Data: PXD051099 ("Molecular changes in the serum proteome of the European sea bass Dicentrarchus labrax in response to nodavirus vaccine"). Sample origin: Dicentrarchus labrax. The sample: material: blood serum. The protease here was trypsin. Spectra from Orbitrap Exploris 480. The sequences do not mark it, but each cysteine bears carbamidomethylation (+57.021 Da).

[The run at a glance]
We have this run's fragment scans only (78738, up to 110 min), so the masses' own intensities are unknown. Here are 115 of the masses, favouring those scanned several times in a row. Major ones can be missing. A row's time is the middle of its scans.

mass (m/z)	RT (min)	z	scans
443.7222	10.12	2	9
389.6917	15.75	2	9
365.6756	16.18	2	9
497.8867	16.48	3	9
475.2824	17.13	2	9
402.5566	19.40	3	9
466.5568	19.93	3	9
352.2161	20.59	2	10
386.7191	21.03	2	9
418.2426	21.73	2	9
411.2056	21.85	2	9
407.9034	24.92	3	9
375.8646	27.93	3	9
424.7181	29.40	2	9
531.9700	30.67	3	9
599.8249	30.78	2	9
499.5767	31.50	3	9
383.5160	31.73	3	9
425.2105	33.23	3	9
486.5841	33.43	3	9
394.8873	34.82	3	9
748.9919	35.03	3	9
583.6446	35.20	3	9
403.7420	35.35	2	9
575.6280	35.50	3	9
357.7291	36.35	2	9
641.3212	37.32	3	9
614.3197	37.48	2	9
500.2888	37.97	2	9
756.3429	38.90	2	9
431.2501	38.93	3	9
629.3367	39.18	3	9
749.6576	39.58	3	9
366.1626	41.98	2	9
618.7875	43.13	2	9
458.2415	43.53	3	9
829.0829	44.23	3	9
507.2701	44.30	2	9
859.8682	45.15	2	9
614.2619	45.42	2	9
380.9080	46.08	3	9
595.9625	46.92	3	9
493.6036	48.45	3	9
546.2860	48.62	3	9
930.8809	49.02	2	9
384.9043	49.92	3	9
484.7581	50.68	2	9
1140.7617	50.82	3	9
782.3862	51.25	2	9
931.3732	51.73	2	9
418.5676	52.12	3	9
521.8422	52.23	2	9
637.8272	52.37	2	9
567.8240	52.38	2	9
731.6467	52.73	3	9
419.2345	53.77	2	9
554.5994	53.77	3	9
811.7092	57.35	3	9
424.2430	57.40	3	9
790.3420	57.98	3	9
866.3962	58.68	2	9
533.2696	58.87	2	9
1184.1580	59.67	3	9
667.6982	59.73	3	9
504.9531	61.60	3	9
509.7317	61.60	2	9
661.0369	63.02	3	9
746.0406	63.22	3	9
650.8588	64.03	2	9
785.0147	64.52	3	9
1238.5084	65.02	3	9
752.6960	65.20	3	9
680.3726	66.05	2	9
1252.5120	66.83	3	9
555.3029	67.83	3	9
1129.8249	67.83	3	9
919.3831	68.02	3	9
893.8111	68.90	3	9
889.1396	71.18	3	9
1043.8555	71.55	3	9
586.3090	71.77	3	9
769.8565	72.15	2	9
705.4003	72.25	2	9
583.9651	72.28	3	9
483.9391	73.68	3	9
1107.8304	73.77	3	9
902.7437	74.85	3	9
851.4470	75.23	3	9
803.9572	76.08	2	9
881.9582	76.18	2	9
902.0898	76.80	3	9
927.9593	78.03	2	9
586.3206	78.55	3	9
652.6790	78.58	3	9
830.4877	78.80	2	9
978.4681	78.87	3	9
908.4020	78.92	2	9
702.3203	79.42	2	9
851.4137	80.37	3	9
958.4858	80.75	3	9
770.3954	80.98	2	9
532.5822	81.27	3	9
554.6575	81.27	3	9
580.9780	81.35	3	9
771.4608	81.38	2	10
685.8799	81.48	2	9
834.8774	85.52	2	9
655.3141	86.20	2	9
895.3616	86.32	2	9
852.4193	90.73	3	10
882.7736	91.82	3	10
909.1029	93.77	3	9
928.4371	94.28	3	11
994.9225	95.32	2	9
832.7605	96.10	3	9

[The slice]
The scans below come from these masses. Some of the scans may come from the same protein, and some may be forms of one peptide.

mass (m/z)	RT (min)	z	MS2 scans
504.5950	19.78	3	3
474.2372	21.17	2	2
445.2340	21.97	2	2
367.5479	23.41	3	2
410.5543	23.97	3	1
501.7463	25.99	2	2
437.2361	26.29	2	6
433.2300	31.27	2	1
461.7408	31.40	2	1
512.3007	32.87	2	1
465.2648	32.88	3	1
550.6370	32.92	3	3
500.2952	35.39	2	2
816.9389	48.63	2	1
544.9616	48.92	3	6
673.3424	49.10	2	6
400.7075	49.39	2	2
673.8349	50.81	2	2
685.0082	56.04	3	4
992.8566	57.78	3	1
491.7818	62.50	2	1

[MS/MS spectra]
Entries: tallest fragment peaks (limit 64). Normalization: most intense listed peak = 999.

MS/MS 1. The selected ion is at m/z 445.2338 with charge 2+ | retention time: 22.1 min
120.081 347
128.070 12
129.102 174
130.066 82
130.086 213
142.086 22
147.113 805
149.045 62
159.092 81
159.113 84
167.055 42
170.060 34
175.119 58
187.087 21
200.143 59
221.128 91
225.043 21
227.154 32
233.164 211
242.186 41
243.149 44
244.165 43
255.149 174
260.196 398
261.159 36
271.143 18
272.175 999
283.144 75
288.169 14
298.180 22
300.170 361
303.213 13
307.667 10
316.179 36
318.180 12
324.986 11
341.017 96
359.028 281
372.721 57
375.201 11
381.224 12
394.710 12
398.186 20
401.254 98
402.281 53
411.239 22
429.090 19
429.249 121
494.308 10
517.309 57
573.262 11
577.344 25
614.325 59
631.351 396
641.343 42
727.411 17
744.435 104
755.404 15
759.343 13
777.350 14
Peptide candidates:
  TFM[+15.9949]IHPK (0.99)
Source protein: C3/C5 convertase (LOC127363596, A0A8C4EH92)
Peak identities: {"y(1)": 147.113, "F immonium": 120.081, "y(1)-NH3": 130.086, "y(1)-H2O": 129.102, "a(2)": 221.128, "y(2)": 244.165, "y(5)": 641.343, "y(5)-CH4SO": 577.344, "int M[+15.9949]IH": 398.186, "y(6)²⁺": 394.710, "y(3)": 381.224, "y(4)": 494.308}

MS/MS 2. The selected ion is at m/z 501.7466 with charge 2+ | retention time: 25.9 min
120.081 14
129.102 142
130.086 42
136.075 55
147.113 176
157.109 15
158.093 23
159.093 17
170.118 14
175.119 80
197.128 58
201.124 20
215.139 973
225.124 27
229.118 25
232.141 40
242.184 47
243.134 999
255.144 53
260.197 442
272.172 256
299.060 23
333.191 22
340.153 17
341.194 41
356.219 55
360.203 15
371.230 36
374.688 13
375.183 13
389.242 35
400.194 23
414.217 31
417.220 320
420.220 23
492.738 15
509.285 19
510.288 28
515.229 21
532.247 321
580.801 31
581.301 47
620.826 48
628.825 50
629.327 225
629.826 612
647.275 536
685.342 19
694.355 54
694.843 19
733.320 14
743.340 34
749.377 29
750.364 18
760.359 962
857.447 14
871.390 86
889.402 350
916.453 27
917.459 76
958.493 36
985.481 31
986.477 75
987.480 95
Peptide candidates:
  IEIDDGQGR (0.99)
Source protein: C3/C5 convertase (LOC127363596, A0A8C4EH92)
Peak identities: {"b(2)": 243.134, "a(2)": 215.139, "y(7)": 760.359, "y(6)": 647.275, "y(8)": 889.402, "y(5)": 532.247, "y(4)": 417.220, "y(8)-H2O": 871.390, "y(1)": 175.119, "b(3)": 356.219, "y(2)": 232.141, "b(2)-H2O": 225.124, "int ID": 229.118, "y(1)-NH3": 158.093, "y(4)-NH3": 400.194, "int ID-CO": 201.124, "y(3)": 360.203, "y(1)-H2O": 157.109, "precursor-H2O²⁺": 492.738}

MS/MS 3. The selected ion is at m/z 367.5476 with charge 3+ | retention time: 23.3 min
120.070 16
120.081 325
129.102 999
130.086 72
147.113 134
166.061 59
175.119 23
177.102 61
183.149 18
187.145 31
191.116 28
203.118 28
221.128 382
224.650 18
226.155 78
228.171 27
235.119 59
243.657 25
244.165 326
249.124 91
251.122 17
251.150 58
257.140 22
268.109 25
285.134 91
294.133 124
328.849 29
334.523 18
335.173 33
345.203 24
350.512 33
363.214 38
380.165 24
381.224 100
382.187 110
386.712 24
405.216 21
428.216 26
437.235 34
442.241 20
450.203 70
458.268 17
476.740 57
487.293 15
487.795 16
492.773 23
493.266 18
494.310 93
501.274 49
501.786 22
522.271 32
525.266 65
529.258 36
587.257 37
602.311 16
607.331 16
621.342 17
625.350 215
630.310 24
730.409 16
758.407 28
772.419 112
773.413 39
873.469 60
Relative to scan 1, the neutral mass is about 211.17 Da heavier. Shared peaks include that scan's y(1), y(2), y(3) and y(4).
Peptide candidates:
  VKTFMIHPK (0.99)
Source protein: C3/C5 convertase (LOC127363596, A0A8C4EH92)
Peak identities: {"y(1)-H2O": 129.102, "y(2)": 244.165, "F immonium": 120.081, "y(5)": 625.350, "y(1)": 147.113, "y(6)": 772.419, "y(3)": 381.224, "y(4)": 494.310, "y(2)-H2O": 226.155, "y(1)-NH3": 130.086, "y(7)": 873.469, "y(3)-H2O": 363.214, "int FMIH": 529.258, "y(7)²⁺": 437.235, "y(3)²⁺": 191.116, "b(2)": 228.171, "y(6)²⁺": 386.712, "int TFM": 380.165, "y(8)-NH3²⁺": 492.773, "y(8)³⁺": 334.523, "b(5)": 607.331}

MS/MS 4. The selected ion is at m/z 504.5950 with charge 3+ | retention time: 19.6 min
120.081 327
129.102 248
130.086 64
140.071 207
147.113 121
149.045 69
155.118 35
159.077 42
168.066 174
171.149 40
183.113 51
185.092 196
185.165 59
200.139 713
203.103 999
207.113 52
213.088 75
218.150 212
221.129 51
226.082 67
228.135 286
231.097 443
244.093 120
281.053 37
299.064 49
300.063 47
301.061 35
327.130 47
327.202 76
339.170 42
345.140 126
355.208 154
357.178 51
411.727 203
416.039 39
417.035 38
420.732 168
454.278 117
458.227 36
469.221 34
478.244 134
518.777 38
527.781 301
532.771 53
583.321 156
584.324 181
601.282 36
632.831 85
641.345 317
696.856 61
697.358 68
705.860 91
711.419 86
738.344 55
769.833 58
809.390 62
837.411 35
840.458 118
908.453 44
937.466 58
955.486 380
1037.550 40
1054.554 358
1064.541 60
Peptide candidates:
  TENIVDEKEVHAK (0.99)
Source protein: C3/C5 convertase (LOC127363596, A0A8C4EH92)
Peak identities: {"a(2)": 203.103, "y(2)-H2O": 200.139, "b(2)": 231.097, "y(8)": 955.486, "y(9)": 1054.554, "y(11)²⁺": 641.345, "y(9)²⁺": 527.781, "int NI": 228.135, "y(1)-H2O": 129.102, "y(2)": 218.150, "y(7)-H2O²⁺": 411.727, "y(10)²⁺": 584.324, "y(7)²⁺": 420.732, "y(5)": 583.321, "y(3)": 355.208, "y(8)²⁺": 478.244, "b(3)": 345.140, "y(1)": 147.113, "int EN": 244.093, "y(7)": 840.458, "y(4)": 454.278, "y(12)²⁺": 705.860, "y(6)": 711.419, "y(11)-NH3²⁺": 632.831, "int NIV": 327.202, "b(2)-H2O": 213.088, "y(12)-NH3²⁺": 697.358, "int EN-H2O": 226.082, "y(1)-NH3": 130.086, "y(12)-H2O²⁺": 696.856, "y(8)-H2O": 937.466, "int ENI": 357.178, "b(3)-H2O": 327.130, "int ENI-H2O": 339.170, "y(9)-H2O²⁺": 518.777, "b(4)": 458.227}

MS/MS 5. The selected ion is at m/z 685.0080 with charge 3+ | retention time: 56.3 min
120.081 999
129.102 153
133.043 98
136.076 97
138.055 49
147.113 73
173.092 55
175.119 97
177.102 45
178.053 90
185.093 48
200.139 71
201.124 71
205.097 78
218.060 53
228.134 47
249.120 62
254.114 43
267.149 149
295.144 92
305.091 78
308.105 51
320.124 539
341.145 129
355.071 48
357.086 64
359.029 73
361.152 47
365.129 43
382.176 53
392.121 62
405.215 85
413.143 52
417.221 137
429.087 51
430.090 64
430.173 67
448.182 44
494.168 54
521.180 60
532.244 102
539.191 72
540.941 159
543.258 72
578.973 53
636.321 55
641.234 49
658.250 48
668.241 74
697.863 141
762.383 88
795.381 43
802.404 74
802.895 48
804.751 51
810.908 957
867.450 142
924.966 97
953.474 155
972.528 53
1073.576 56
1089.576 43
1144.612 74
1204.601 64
Relative to scan 2, this peptide measures about 1050.52 Da heavier. Shared peaks include that scan's y(1), y(4) and y(5).
Peptide candidates:
  FGDLPEHVRIEIDDGQGR (0.99)
Source protein: C3/C5 convertase (LOC127363596, A0A8C4EH92)
Peak identities: {"F immonium": 120.081, "y(14)²⁺": 810.908, "b(3)": 320.124, "y(17)²⁺": 953.474, "y(15)²⁺": 867.450, "y(12)²⁺": 697.863, "y(4)": 417.221, "y(5)": 532.244, "y(1)": 175.119, "y(16)²⁺": 924.966, "y(13)²⁺": 762.383, "b(2)": 205.097, "a(2)": 177.102}

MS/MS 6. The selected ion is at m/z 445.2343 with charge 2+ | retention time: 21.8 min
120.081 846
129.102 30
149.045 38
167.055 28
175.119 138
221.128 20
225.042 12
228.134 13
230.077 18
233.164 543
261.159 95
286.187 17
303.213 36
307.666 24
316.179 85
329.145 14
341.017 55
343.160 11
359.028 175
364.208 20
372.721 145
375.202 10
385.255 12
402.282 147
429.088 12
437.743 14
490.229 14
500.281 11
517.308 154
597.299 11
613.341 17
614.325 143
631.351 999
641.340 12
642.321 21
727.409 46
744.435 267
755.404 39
Peptide candidates:
  TFM[+15.9949]IHPK (0.60)
Source protein: C3/C5 convertase (LOC127363596, A0A8C4EH92), if the peptide is right
Peak identities: {"F immonium": 120.081, "y(1)-H2O": 129.102, "a(2)": 221.128, "y(5)": 641.340}

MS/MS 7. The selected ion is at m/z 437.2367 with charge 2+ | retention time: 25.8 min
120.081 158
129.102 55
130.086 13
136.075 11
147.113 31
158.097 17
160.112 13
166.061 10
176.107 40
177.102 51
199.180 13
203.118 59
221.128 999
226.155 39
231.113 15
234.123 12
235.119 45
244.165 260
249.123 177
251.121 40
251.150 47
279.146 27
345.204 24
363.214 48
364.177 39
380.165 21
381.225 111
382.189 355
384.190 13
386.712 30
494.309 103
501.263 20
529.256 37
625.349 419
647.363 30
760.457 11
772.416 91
Compared with scan 1, this peptide measures about 15.99 Da lighter. Recurring here: that scan's y(1), y(2), y(3) and y(4). Moved by the same mass, divided by the ion's charge: scan 1's y(5) to 625.349, y(6)²⁺ to 386.712.
Peptide candidates:
  TFMIHPK (0.99)
Source protein: C3/C5 convertase (LOC127363596, A0A8C4EH92)
Peak identities: {"a(2)": 221.128, "y(5)": 625.349, "int MIH": 382.189, "y(2)": 244.165, "b(2)": 249.123, "F immonium": 120.081, "y(3)": 381.225, "y(4)": 494.309, "y(6)": 772.416, "y(1)-H2O": 129.102, "y(3)-H2O": 363.214, "int IH": 251.150, "int HP": 235.119, "y(2)-H2O": 226.155, "int FMIH": 529.256, "y(1)": 147.113, "y(6)²⁺": 386.712, "b(3)": 380.165, "b(2)-H2O": 231.113, "y(1)-NH3": 130.086}

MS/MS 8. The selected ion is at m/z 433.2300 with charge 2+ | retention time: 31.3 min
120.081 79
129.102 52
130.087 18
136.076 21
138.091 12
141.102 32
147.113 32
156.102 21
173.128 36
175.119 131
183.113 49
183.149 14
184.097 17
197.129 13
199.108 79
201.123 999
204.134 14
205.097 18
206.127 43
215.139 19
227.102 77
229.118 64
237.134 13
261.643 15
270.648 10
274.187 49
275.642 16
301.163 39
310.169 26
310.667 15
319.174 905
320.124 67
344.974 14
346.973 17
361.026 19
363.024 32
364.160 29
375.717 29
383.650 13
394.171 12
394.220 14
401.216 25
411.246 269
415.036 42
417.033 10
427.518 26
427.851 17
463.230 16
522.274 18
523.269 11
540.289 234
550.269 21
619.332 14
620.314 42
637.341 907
Peptide candidates:
  DLPEHVR (0.99)
Source protein: C3/C5 convertase (LOC127363596, A0A8C4EH92)
Peak identities: {"a(2)": 201.123, "y(5)": 637.341, "y(5)²⁺": 319.174, "y(3)": 411.246, "y(4)": 540.289, "y(1)": 175.119, "int PE-CO": 199.108, "int PE": 227.102, "b(2)": 229.118, "y(2)": 274.187, "y(5)-NH3": 620.314, "int PEH": 364.160, "y(6)²⁺": 375.717, "y(5)-H2O²⁺": 310.169, "y(4)-H2O": 522.274, "int PEHV": 463.230, "y(4)-H2O²⁺": 261.643, "y(3)-NH3": 394.220, "y(5)-H2O": 619.332, "int HV": 237.134, "y(4)²⁺": 270.648}

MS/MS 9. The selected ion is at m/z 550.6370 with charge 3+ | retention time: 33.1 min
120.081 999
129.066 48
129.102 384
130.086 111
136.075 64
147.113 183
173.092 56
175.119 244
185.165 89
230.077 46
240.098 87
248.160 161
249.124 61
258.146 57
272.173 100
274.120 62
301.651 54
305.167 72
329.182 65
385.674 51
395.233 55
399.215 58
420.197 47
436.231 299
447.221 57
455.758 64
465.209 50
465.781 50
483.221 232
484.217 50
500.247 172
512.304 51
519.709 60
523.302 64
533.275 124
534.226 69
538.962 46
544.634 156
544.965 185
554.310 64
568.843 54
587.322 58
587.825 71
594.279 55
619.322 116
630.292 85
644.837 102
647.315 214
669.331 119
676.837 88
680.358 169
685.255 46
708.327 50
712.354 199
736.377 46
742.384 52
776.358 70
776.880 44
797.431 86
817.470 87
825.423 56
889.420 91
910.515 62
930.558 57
Peptide candidates:
  QQEQLLLKDHLER (0.99)
Source protein: C3/C5 convertase (LOC127363596, A0A8C4EH92)
Peak identities: {"y(1)": 175.119, "precursor-NH3³⁺": 544.965, "precursor-H2O³⁺": 544.634, "y(5)": 669.331, "b(2)-NH3": 240.098, "y(6)": 797.431, "y(4)": 554.310, "y(7)²⁺": 455.758, "y(7)": 910.515, "y(6)²⁺": 399.215, "y(9)²⁺": 568.843, "y(8)²⁺": 512.304}

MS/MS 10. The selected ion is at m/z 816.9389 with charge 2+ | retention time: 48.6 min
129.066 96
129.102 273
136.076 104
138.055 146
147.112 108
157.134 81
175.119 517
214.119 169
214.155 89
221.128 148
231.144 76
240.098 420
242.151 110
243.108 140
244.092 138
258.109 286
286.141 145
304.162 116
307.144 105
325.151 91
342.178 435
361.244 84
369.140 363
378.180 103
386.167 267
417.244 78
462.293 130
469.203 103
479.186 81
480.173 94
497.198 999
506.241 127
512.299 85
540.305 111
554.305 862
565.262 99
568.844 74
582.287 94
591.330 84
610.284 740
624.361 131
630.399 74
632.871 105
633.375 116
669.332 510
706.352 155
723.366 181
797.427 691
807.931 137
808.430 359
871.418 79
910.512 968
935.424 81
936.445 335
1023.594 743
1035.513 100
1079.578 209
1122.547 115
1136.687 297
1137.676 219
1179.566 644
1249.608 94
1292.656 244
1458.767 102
Relative to scan 9, the neutral mass is about 17.03 Da lighter. The peaks in common include scan 9's y(1), y(4), y(5), y(6), y(7), y(8)²⁺ and y(9)²⁺.
Peptide candidates:
  [-17.0265]-QQEQLLLKDHLER (0.99)
Source protein: C3/C5 convertase (LOC127363596, A0A8C4EH92)
Peak identities: {"b(4)": 497.198, "y(7)": 910.512, "y(4)": 554.305, "y(8)": 1023.594, "b(5)": 610.284, "y(6)": 797.427, "y(1)": 175.119, "y(5)": 669.332, "b(2)": 240.098, "b(3)": 369.140, "precursor-NH3²⁺": 808.430, "y(9)": 1136.687, "int QE": 258.109, "int QEQ": 386.167, "b(9)": 1079.578, "b(6)": 723.366, "precursor-H2O²⁺": 807.931, "y(10)-NH3²⁺": 624.361, "y(10)²⁺ 13C": 633.375, "y(2)": 304.162, "int QL": 242.151, "y(10)²⁺": 632.871, "a(4)": 469.203, "b(12)": 1458.767, "b(4)-NH3": 480.173, "a(5)": 582.287, "int QL-CO": 214.155, "y(8)²⁺": 512.299, "b(4)-H2O": 479.186, "y(3)": 417.244, "y(9)²⁺": 568.844}

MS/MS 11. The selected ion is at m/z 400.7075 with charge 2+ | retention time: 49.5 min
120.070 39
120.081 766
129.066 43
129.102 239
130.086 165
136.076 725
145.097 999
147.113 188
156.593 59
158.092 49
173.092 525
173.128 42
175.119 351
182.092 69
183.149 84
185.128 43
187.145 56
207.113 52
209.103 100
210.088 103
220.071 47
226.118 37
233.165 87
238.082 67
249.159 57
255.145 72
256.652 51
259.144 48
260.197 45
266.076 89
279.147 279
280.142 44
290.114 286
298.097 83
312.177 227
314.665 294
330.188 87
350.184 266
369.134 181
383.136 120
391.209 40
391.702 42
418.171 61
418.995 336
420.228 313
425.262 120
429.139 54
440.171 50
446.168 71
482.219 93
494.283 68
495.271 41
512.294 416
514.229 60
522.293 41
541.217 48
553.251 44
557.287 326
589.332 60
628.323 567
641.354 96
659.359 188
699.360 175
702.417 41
Peptide candidates:
  TAAHCLK (0.98)
Source protein: C3/C5 convertase (LOC127363596, A0A8C4EH92)
Peak identities: {"a(2)": 145.097, "y(5)": 628.323, "b(2)": 173.092, "y(4)": 557.287, "y(3)": 420.228, "y(5)²⁺": 314.665, "y(4)²⁺": 279.147, "y(6)²⁺": 350.184, "y(1)-H2O": 129.102, "y(1)": 147.113, "int AHC": 369.134, "y(6)": 699.360, "y(1)-NH3": 130.086, "int AH": 209.103, "int AHCL": 482.219, "int HC": 298.097, "b(4)-H2O²⁺": 182.092, "int AAHC": 440.171, "b(5)": 541.217, "y(2)": 260.197, "int AAH": 280.142, "precursor-H2O²⁺": 391.702, "b(3)-H2O": 226.118}

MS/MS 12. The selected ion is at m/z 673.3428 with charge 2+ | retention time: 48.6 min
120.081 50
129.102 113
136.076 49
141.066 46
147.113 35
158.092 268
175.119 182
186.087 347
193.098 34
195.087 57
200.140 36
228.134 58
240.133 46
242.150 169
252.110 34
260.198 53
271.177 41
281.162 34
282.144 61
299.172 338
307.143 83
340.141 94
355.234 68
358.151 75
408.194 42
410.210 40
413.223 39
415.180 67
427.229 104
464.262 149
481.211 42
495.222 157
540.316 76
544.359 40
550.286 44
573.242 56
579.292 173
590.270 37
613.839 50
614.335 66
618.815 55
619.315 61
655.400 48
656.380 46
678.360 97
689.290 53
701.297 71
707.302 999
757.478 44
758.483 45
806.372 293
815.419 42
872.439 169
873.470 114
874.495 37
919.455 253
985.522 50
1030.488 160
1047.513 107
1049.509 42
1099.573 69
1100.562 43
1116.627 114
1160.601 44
Peptide candidates:
  NALQLVPDSTCK (0.99)
Source protein: C3/C5 convertase (LOC127363596, A0A8C4EH92)
Peak identities: {"y(6)": 707.302, "b(2)": 186.087, "b(3)": 299.172, "y(7)": 806.372, "a(2)": 158.092, "y(8)": 919.455, "int LQ": 242.150, "y(9)-NH3": 1030.488, "y(4)": 495.222, "y(1)-H2O": 129.102, "y(9)": 1047.513, "b(4)": 427.229, "y(2)": 307.143, "b(5)": 540.316, "int LQL": 355.234, "b(3)-NH3": 282.144, "y(6)-H2O": 689.290, "y(10)": 1160.601, "y(3)": 408.194, "a(3)": 271.177, "y(1)": 147.113, "b(3)-H2O": 281.162}

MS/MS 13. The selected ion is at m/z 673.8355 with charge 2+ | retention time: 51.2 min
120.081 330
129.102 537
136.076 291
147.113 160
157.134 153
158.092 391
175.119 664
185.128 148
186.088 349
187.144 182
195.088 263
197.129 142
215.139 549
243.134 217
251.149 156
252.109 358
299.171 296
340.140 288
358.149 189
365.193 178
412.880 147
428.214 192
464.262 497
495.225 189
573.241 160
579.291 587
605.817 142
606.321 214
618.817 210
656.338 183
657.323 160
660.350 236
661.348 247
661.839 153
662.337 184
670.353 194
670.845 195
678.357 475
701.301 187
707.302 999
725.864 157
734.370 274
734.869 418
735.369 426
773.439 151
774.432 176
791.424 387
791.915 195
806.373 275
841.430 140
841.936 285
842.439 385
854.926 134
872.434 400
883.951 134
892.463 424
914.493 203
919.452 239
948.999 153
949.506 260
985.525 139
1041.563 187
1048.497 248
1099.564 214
Relative to scan 12, this peptide measures about 0.99 Da heavier. The peaks in common include that scan's b(2), b(3), y(1), y(4), y(6), y(7) and y(8). Shifted by that mass: scan 12's b(4) to 428.214, y(9) to 1048.497.
Peptide candidates:
  NALQ[+0.9840]LVPDSTCK (0.99)
Source protein: C3/C5 convertase (LOC127363596, A0A8C4EH92)
Peak identities: {"y(6)": 707.302, "y(1)-H2O": 129.102, "a(2)": 158.092, "b(2)": 186.088, "b(3)": 299.171, "y(7)": 806.373, "y(9)": 1048.497, "y(8)": 919.452, "b(4)": 428.214, "y(4)": 495.225, "y(1)": 147.113}

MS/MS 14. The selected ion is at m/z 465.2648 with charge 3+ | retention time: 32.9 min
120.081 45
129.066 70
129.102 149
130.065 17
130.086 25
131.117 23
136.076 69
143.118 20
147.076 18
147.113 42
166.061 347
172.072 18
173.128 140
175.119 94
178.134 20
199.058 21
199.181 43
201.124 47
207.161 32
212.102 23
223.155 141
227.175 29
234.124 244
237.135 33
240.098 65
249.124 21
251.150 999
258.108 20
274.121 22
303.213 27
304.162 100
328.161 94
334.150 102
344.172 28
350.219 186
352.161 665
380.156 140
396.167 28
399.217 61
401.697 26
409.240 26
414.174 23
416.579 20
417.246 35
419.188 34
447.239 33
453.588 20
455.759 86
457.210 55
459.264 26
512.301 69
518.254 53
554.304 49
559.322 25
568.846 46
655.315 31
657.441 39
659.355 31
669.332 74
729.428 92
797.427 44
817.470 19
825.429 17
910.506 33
Against scan 9, the neutral mass is about 256.12 Da lighter. The peaks in common include scan 9's y(4), y(5), y(6), y(6)²⁺, y(7), y(7)²⁺, y(8)²⁺ and y(9)²⁺.
Peptide candidates:
  EQLLLKDHLER (0.99)
Source protein: C3/C5 convertase (LOC127363596, A0A8C4EH92)
Peak identities: {"y(2)": 304.162, "y(1)": 175.119, "y(7)²⁺": 455.759, "y(5)": 669.332, "y(8)²⁺": 512.301, "b(2)-H2O": 240.098, "y(6)²⁺": 399.217, "y(4)": 554.304, "y(9)²⁺": 568.846, "y(6)": 797.427, "y(3)": 417.246, "y(7)": 910.506, "precursor-H2O³⁺": 459.264, "b(2)": 258.108}

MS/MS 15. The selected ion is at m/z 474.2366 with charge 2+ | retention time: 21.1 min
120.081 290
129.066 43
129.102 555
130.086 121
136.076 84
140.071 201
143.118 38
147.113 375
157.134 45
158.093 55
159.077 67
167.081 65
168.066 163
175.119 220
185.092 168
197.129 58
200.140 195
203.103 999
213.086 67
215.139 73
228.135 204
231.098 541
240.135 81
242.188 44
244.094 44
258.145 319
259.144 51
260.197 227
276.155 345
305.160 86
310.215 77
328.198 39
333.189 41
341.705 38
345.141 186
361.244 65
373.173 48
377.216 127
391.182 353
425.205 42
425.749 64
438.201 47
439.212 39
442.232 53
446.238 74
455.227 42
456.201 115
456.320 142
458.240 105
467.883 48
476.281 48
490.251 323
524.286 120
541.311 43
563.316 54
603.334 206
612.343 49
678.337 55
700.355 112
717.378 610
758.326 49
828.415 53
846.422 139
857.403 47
Relative to scan 4, the neutral mass is about 564.30 Da lighter. The peaks in common include that scan's b(2), b(3) and y(1). Moved by the same mass: that scan's y(7) to 276.155 (y(2) here), y(8) to 391.182 (y(3) here), y(9) to 490.251 (y(4) here).
Peptide candidates:
  TENIVDEK (0.99)
Source protein: C3/C5 convertase (LOC127363596, A0A8C4EH92)
Peak identities: {"a(2)": 203.103, "y(6)": 717.378, "y(1)-H2O": 129.102, "b(2)": 231.098, "y(1)": 147.113, "y(3)": 391.182, "y(2)": 276.155, "y(4)": 490.251, "y(2)-H2O": 258.145, "y(5)": 603.334, "int NI": 228.135, "int NI-CO": 200.140, "b(3)": 345.141, "y(7)": 846.422, "y(1)-NH3": 130.086, "y(6)-NH3": 700.355, "b(2)-H2O": 213.086, "int NIVD": 442.232, "y(7)-H2O": 828.415, "y(3)-H2O": 373.173, "int EN": 244.094}

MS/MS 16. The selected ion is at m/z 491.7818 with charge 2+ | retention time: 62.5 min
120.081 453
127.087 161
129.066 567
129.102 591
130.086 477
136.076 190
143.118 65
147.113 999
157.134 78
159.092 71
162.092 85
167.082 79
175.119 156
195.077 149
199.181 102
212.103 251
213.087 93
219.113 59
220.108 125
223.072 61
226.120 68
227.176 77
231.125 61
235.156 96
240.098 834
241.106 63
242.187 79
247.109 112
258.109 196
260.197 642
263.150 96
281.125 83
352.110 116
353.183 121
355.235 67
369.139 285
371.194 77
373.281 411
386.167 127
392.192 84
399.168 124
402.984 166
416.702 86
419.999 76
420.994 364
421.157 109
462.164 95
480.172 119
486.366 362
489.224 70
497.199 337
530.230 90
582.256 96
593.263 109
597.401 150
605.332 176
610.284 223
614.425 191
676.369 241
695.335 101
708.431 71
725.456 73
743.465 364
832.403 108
Against scan 10, this peptide measures about 650.31 Da lighter. The peaks in common include scan 10's b(2), b(3), b(4) and b(5). Moved by the same mass: that scan's y(6) to 147.113 (y(1) here), y(7) to 260.197 (y(2) here), y(8) to 373.281 (y(3) here), y(9) to 486.366 (y(4) here).
Peptide candidates:
  [-17.0265]-QQEQLLLK (0.99)
Source protein: C3/C5 convertase (LOC127363596, A0A8C4EH92)
Peak identities: {"y(1)": 147.113, "b(2)": 240.098, "y(2)": 260.197, "y(1)-H2O": 129.102, "y(1)-NH3": 130.086, "y(3)": 373.281, "y(6)": 743.465, "y(4)": 486.366, "b(4)": 497.199, "b(3)": 369.139, "a(2)": 212.103, "b(5)": 610.284, "int QE": 258.109, "y(5)": 614.425, "y(5)-NH3": 597.401, "int QEQ": 386.167, "int EQL-H2O": 353.183, "b(4)-NH3": 480.172, "int LL-CO": 199.181, "y(2)-H2O": 242.187, "int LL": 227.176, "int EQL": 371.194, "y(6)-H2O": 725.456, "int QLL": 355.235, "b(2)-NH3": 223.072}

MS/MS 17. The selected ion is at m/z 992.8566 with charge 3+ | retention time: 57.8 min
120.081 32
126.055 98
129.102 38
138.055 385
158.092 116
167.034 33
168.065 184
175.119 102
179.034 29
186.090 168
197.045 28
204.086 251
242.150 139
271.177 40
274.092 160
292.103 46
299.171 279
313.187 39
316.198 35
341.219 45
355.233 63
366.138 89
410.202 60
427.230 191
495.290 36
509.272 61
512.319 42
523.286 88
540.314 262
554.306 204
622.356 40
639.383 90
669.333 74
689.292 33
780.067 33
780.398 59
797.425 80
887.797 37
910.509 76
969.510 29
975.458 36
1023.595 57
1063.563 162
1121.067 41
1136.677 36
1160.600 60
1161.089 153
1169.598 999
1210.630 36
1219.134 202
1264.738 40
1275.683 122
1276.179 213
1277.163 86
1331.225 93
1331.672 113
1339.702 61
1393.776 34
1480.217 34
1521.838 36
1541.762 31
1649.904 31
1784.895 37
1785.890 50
Against scan 9, the neutral mass is about 1326.66 Da heavier. Shared peaks include scan 9's y(1), y(4), y(5), y(6) and y(7).
Peptide candidates:
  NALQLVPDSTCKQQEQLLLKDHLER (0.99)
Source protein: C3/C5 convertase (LOC127363596, A0A8C4EH92)
Peak identities: {"y(19)²⁺": 1169.598, "b(3)": 299.171, "b(5)": 540.314, "y(21)²⁺ 13C": 1276.179, "y(4)": 554.306, "y(20)²⁺": 1219.134, "b(4)": 427.230, "b(2)": 186.090, "y(17)²⁺": 1063.563, "y(19)-NH3²⁺": 1161.089, "int LQ": 242.150, "y(21)²⁺": 1275.683, "a(2)": 158.092, "y(1)": 175.119, "b(6)": 639.383, "b(5)-NH3": 523.286, "y(6)": 797.425, "y(7)": 910.509, "y(5)": 669.333, "int LQL": 355.233, "y(22)²⁺": 1339.702, "b(4)-NH3": 410.202, "y(19)-H2O²⁺": 1160.600, "y(6)-NH3": 780.398, "y(8)": 1023.595, "int QLV": 341.219, "a(5)": 512.319, "y(18)²⁺": 1121.067, "b(6)-NH3": 622.356, "y(10)": 1264.738, "a(3)": 271.177, "int ALQ": 313.187, "y(20)-NH3²⁺": 1210.630, "y(12)": 1521.838, "y(9)": 1136.677, "y(11)": 1393.776, "int PDSTCK": 689.292, "y(13)": 1649.904, "y(15)²⁺": 969.510}

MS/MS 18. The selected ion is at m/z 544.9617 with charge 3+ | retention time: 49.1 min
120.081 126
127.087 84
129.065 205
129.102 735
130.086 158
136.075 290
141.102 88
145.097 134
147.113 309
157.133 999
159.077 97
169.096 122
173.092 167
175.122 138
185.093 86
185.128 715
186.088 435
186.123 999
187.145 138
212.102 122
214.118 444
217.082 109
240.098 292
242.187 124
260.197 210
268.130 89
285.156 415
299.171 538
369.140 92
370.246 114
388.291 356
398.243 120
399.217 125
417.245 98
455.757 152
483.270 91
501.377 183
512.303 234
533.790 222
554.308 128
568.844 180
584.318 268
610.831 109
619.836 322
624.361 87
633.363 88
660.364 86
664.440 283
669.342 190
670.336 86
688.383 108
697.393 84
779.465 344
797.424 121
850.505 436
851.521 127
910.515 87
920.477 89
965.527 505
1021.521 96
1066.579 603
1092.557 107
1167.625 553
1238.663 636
The same neutral mass as scan 10, at another charge and at about the same time. The peaks in common include scan 10's y(1), y(3), y(4), y(5), y(6), y(7), y(8)²⁺ and y(9)²⁺.
Peptide candidates:
  [-17.0265]-QQEQLLLKDHLER (0.90)
Source protein: C3/C5 convertase (LOC127363596, A0A8C4EH92)
Peak identities: {"b(2)": 240.098, "y(8)²⁺": 512.303, "y(5)": 669.342, "y(9)²⁺": 568.844, "y(7)²⁺": 455.757, "y(1)": 175.122, "y(4)": 554.308, "y(6)²⁺": 399.217, "a(2)": 212.102, "y(6)": 797.424, "y(11)-H2O²⁺": 688.383, "y(3)": 417.245, "b(3)": 369.140, "y(10)-NH3²⁺": 624.361, "y(7)": 910.515, "y(11)²⁺": 697.393}

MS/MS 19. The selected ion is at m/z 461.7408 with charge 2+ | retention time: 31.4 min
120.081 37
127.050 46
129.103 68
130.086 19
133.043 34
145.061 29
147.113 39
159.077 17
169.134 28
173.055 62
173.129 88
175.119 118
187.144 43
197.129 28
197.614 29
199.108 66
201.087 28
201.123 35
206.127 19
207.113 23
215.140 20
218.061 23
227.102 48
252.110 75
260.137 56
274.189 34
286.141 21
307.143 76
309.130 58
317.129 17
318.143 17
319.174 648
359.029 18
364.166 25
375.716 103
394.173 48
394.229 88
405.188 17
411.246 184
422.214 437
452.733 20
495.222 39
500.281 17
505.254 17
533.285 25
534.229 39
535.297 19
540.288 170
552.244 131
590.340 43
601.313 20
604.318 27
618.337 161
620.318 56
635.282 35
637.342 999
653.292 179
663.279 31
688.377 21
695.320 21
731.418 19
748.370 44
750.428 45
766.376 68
Against scan 8, this peptide measures about 57.02 Da heavier. Shared peaks include that scan's y(1), y(2), y(3), y(4), y(5), y(5)²⁺ and y(6)²⁺. Shifted by that mass: that scan's b(2) to 286.141 (b(3) here).
Peptide candidates:
  GDLPEHVR (0.99)
Source protein: C3/C5 convertase (LOC127363596, A0A8C4EH92)
Peak identities: {"y(5)": 637.342, "y(5)²⁺": 319.174, "y(3)": 411.246, "y(4)": 540.288, "y(1)": 175.119, "y(6)²⁺": 375.716, "int PE-CO": 199.108, "b(2)": 173.055, "y(5)-NH3": 620.318, "int PE": 227.102, "y(6)": 750.428, "y(2)": 274.189, "a(2)": 145.061, "b(3)": 286.141, "precursor-H2O²⁺": 452.733}

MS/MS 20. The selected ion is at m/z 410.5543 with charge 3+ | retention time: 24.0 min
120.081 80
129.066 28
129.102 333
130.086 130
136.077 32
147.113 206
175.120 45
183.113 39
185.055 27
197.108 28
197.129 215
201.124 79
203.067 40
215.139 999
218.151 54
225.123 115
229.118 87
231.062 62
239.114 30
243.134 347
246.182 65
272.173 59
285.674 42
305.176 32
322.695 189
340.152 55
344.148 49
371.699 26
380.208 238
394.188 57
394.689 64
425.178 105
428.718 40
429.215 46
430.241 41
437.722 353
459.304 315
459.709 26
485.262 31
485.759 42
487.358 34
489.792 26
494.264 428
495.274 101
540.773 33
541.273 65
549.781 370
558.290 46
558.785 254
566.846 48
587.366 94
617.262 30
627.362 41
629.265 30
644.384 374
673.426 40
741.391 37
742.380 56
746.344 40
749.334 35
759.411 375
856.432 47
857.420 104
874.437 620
Relative to scan 2, the neutral mass is about 227.16 Da heavier. Recurring here: scan 2's b(2). Moved by the same mass: that scan's y(2) to 459.304 (y(4) here), y(3) to 587.366 (y(5) here), y(4) to 644.384 (y(6) here), y(5) to 759.411 (y(7) here), y(6) to 874.437 (y(8) here).
Peptide candidates:
  IEIDDGQGRVK (0.99)
Source protein: C3/C5 convertase (LOC127363596, A0A8C4EH92)
Peak identities: {"a(2)": 215.139, "y(8)": 874.437, "y(9)²⁺": 494.264, "y(7)": 759.411, "y(6)": 644.384, "y(10)-H2O²⁺": 549.781, "y(8)²⁺": 437.722, "b(2)": 243.134, "y(1)-H2O": 129.102, "y(4)": 459.304, "y(10)²⁺": 558.785, "y(7)²⁺": 380.208, "y(1)": 147.113, "y(6)²⁺": 322.695, "y(1)-NH3": 130.086, "b(2)-H2O": 225.123, "y(5)": 587.366, "int ID": 229.118, "int ID-CO": 201.124, "y(2)": 246.182, "int DD": 231.062, "y(7)-NH3": 742.380, "int IDD": 344.148, "y(8)-H2O": 856.432, "y(5)-NH3²⁺": 285.674, "y(6)-NH3": 627.362, "y(8)-H2O²⁺": 428.718, "int DD-CO": 203.067, "y(9)-H2O²⁺": 485.262, "y(7)-NH3²⁺": 371.699}

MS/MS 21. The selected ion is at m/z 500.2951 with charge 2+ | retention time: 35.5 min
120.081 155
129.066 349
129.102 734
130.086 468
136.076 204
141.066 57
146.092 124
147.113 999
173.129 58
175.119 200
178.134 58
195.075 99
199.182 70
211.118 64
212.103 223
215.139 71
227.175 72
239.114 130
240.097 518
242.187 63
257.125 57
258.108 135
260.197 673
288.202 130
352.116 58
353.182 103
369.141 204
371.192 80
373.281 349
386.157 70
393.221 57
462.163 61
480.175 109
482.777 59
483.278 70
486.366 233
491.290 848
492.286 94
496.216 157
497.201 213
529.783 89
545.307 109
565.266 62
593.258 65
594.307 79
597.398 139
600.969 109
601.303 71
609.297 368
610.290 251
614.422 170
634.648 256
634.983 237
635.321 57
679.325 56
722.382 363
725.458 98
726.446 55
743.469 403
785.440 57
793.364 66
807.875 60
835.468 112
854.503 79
Against scan 16, this peptide measures about 17.03 Da heavier. Shared peaks include scan 16's y(1), y(2), y(3), y(4), y(5) and y(6). Shifted by that mass: that scan's b(2) to 257.125.
Peptide candidates:
  QQEQLLLK (0.99)
Source protein: C3/C5 convertase (LOC127363596, A0A8C4EH92)
Peak identities: {"y(1)": 147.113, "precursor-H2O²⁺": 491.290, "y(1)-H2O": 129.102, "y(2)": 260.197, "b(2)-NH3": 240.097, "y(1)-NH3": 130.086, "y(6)": 743.469, "b(5)-H2O": 609.297, "b(6)-H2O": 722.382, "y(3)": 373.281, "y(4)": 486.366, "b(4)-NH3": 497.201, "b(3)-NH3": 369.141, "y(5)": 614.422, "b(4)-H2O": 496.216, "y(5)-NH3": 597.398, "int QE": 258.108, "b(2)-H2O": 239.114, "b(7)-H2O": 835.468, "int EQL-H2O": 353.182, "y(6)-H2O": 725.458, "int EQL": 371.192, "y(7)-NH3": 854.503, "int LL": 227.175, "int LL-CO": 199.182, "y(2)-H2O": 242.187, "b(2)": 257.125, "y(6)-NH3": 726.446}

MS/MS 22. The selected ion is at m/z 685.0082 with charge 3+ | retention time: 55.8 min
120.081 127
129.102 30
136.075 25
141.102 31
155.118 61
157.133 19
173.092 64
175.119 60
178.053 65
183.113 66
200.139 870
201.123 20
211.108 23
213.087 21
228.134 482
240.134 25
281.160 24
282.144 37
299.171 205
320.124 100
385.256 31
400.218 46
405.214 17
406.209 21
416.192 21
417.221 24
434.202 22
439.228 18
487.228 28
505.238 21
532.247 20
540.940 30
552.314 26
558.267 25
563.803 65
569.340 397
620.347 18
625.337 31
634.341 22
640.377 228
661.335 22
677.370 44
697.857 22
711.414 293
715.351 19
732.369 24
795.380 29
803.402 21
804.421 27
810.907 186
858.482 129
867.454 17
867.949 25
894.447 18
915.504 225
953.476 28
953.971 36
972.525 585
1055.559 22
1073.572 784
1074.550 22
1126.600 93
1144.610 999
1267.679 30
The same precursor as scan 5. Shared peaks include that scan's b(3), y(1), y(4), y(5), y(12)²⁺, y(14)²⁺, y(15)²⁺ and y(17)²⁺.
Peptide candidates:
  FGDLPEHVRIEIDDGQGR (0.90)
Source protein: C3/C5 convertase (LOC127363596, A0A8C4EH92)
Peak identities: {"y(14)²⁺": 810.907, "F immonium": 120.081, "b(3)": 320.124, "y(1)": 175.119, "y(17)²⁺ 13C": 953.971, "y(17)²⁺": 953.476, "y(15)²⁺ 13C": 867.949, "y(4)": 417.221, "y(12)²⁺": 697.857, "y(5)": 532.247, "y(15)²⁺": 867.454}

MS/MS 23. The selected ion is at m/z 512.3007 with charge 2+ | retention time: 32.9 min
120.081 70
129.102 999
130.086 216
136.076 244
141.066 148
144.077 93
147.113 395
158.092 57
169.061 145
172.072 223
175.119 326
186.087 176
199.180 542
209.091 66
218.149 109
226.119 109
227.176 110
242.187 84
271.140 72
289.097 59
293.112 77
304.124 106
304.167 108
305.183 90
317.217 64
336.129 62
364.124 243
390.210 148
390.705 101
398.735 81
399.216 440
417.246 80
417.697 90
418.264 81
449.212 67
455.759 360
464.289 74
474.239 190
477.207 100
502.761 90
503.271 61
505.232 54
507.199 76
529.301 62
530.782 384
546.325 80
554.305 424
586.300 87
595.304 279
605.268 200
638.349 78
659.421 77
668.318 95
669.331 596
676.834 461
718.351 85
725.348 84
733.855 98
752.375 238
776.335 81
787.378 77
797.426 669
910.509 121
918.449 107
Compared with scan 14, the neutral mass is about 370.19 Da lighter. Shared peaks include scan 14's y(1), y(3), y(4), y(5), y(6), y(6)²⁺, y(7) and y(7)²⁺.
Peptide candidates:
  LLKDHLER (0.99)
Source protein: C3/C5 convertase (LOC127363596, A0A8C4EH92)
Peak identities: {"y(6)": 797.426, "y(5)": 669.331, "a(2)": 199.180, "y(6)²⁺": 399.216, "y(4)": 554.305, "y(7)²⁺": 455.759, "y(1)": 175.119, "y(6)-H2O²⁺": 390.210, "y(7)": 910.509, "b(2)": 227.176, "y(6)-NH3²⁺": 390.705, "y(3)": 417.246, "y(1)-NH3": 158.092}

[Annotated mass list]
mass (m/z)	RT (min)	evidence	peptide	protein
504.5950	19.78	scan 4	TENIVDEKEVHAK	C3/C5 convertase (A0A8C4EH92)
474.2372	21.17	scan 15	TENIVDEK	C3/C5 convertase (A0A8C4EH92)
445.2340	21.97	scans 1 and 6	TFM[+15.9949]IHPK	C3/C5 convertase (A0A8C4EH92)
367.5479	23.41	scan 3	VKTFMIHPK	C3/C5 convertase (A0A8C4EH92)
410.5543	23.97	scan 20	IEIDDGQGRVK	C3/C5 convertase (A0A8C4EH92)
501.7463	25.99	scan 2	IEIDDGQGR	C3/C5 convertase (A0A8C4EH92)
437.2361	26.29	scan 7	TFMIHPK	C3/C5 convertase (A0A8C4EH92)
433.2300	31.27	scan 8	DLPEHVR	C3/C5 convertase (A0A8C4EH92)
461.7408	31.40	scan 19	GDLPEHVR	C3/C5 convertase (A0A8C4EH92)
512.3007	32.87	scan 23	LLKDHLER	C3/C5 convertase (A0A8C4EH92)
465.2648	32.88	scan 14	EQLLLKDHLER	C3/C5 convertase (A0A8C4EH92)
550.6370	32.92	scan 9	QQEQLLLKDHLER	C3/C5 convertase (A0A8C4EH92)
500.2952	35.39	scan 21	QQEQLLLK	C3/C5 convertase (A0A8C4EH92)
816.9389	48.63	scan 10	[-17.0265]-QQEQLLLKDHLER	C3/C5 convertase (A0A8C4EH92)
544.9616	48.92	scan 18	[-17.0265]-QQEQLLLKDHLER	C3/C5 convertase (A0A8C4EH92)
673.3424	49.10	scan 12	NALQLVPDSTCK	C3/C5 convertase (A0A8C4EH92)
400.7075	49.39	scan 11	TAAHCLK	C3/C5 convertase (A0A8C4EH92)
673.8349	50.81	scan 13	NALQ[+0.9840]LVPDSTCK	C3/C5 convertase (A0A8C4EH92)
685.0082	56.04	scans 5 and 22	FGDLPEHVRIEIDDGQGR	C3/C5 convertase (A0A8C4EH92)
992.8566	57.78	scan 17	NALQLVPDSTCKQQEQLLLKDHLER	C3/C5 convertase (A0A8C4EH92)
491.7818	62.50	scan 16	[-17.0265]-QQEQLLLK	C3/C5 convertase (A0A8C4EH92)

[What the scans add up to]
- Scans 1, 2, 3, 4, 5, 7, 8, 9, 10, 11, 12, 13, 14, 15, 16, 17, 18, 19, 20, 21, 22 and 23: 16 peptides of C3/C5 convertase (LOC127363596, A0A8C4EH92). These scans cover residues 527-553, 555-563, 610-634 and 641-653 of its 775 residues. Scan 6 may belong here too.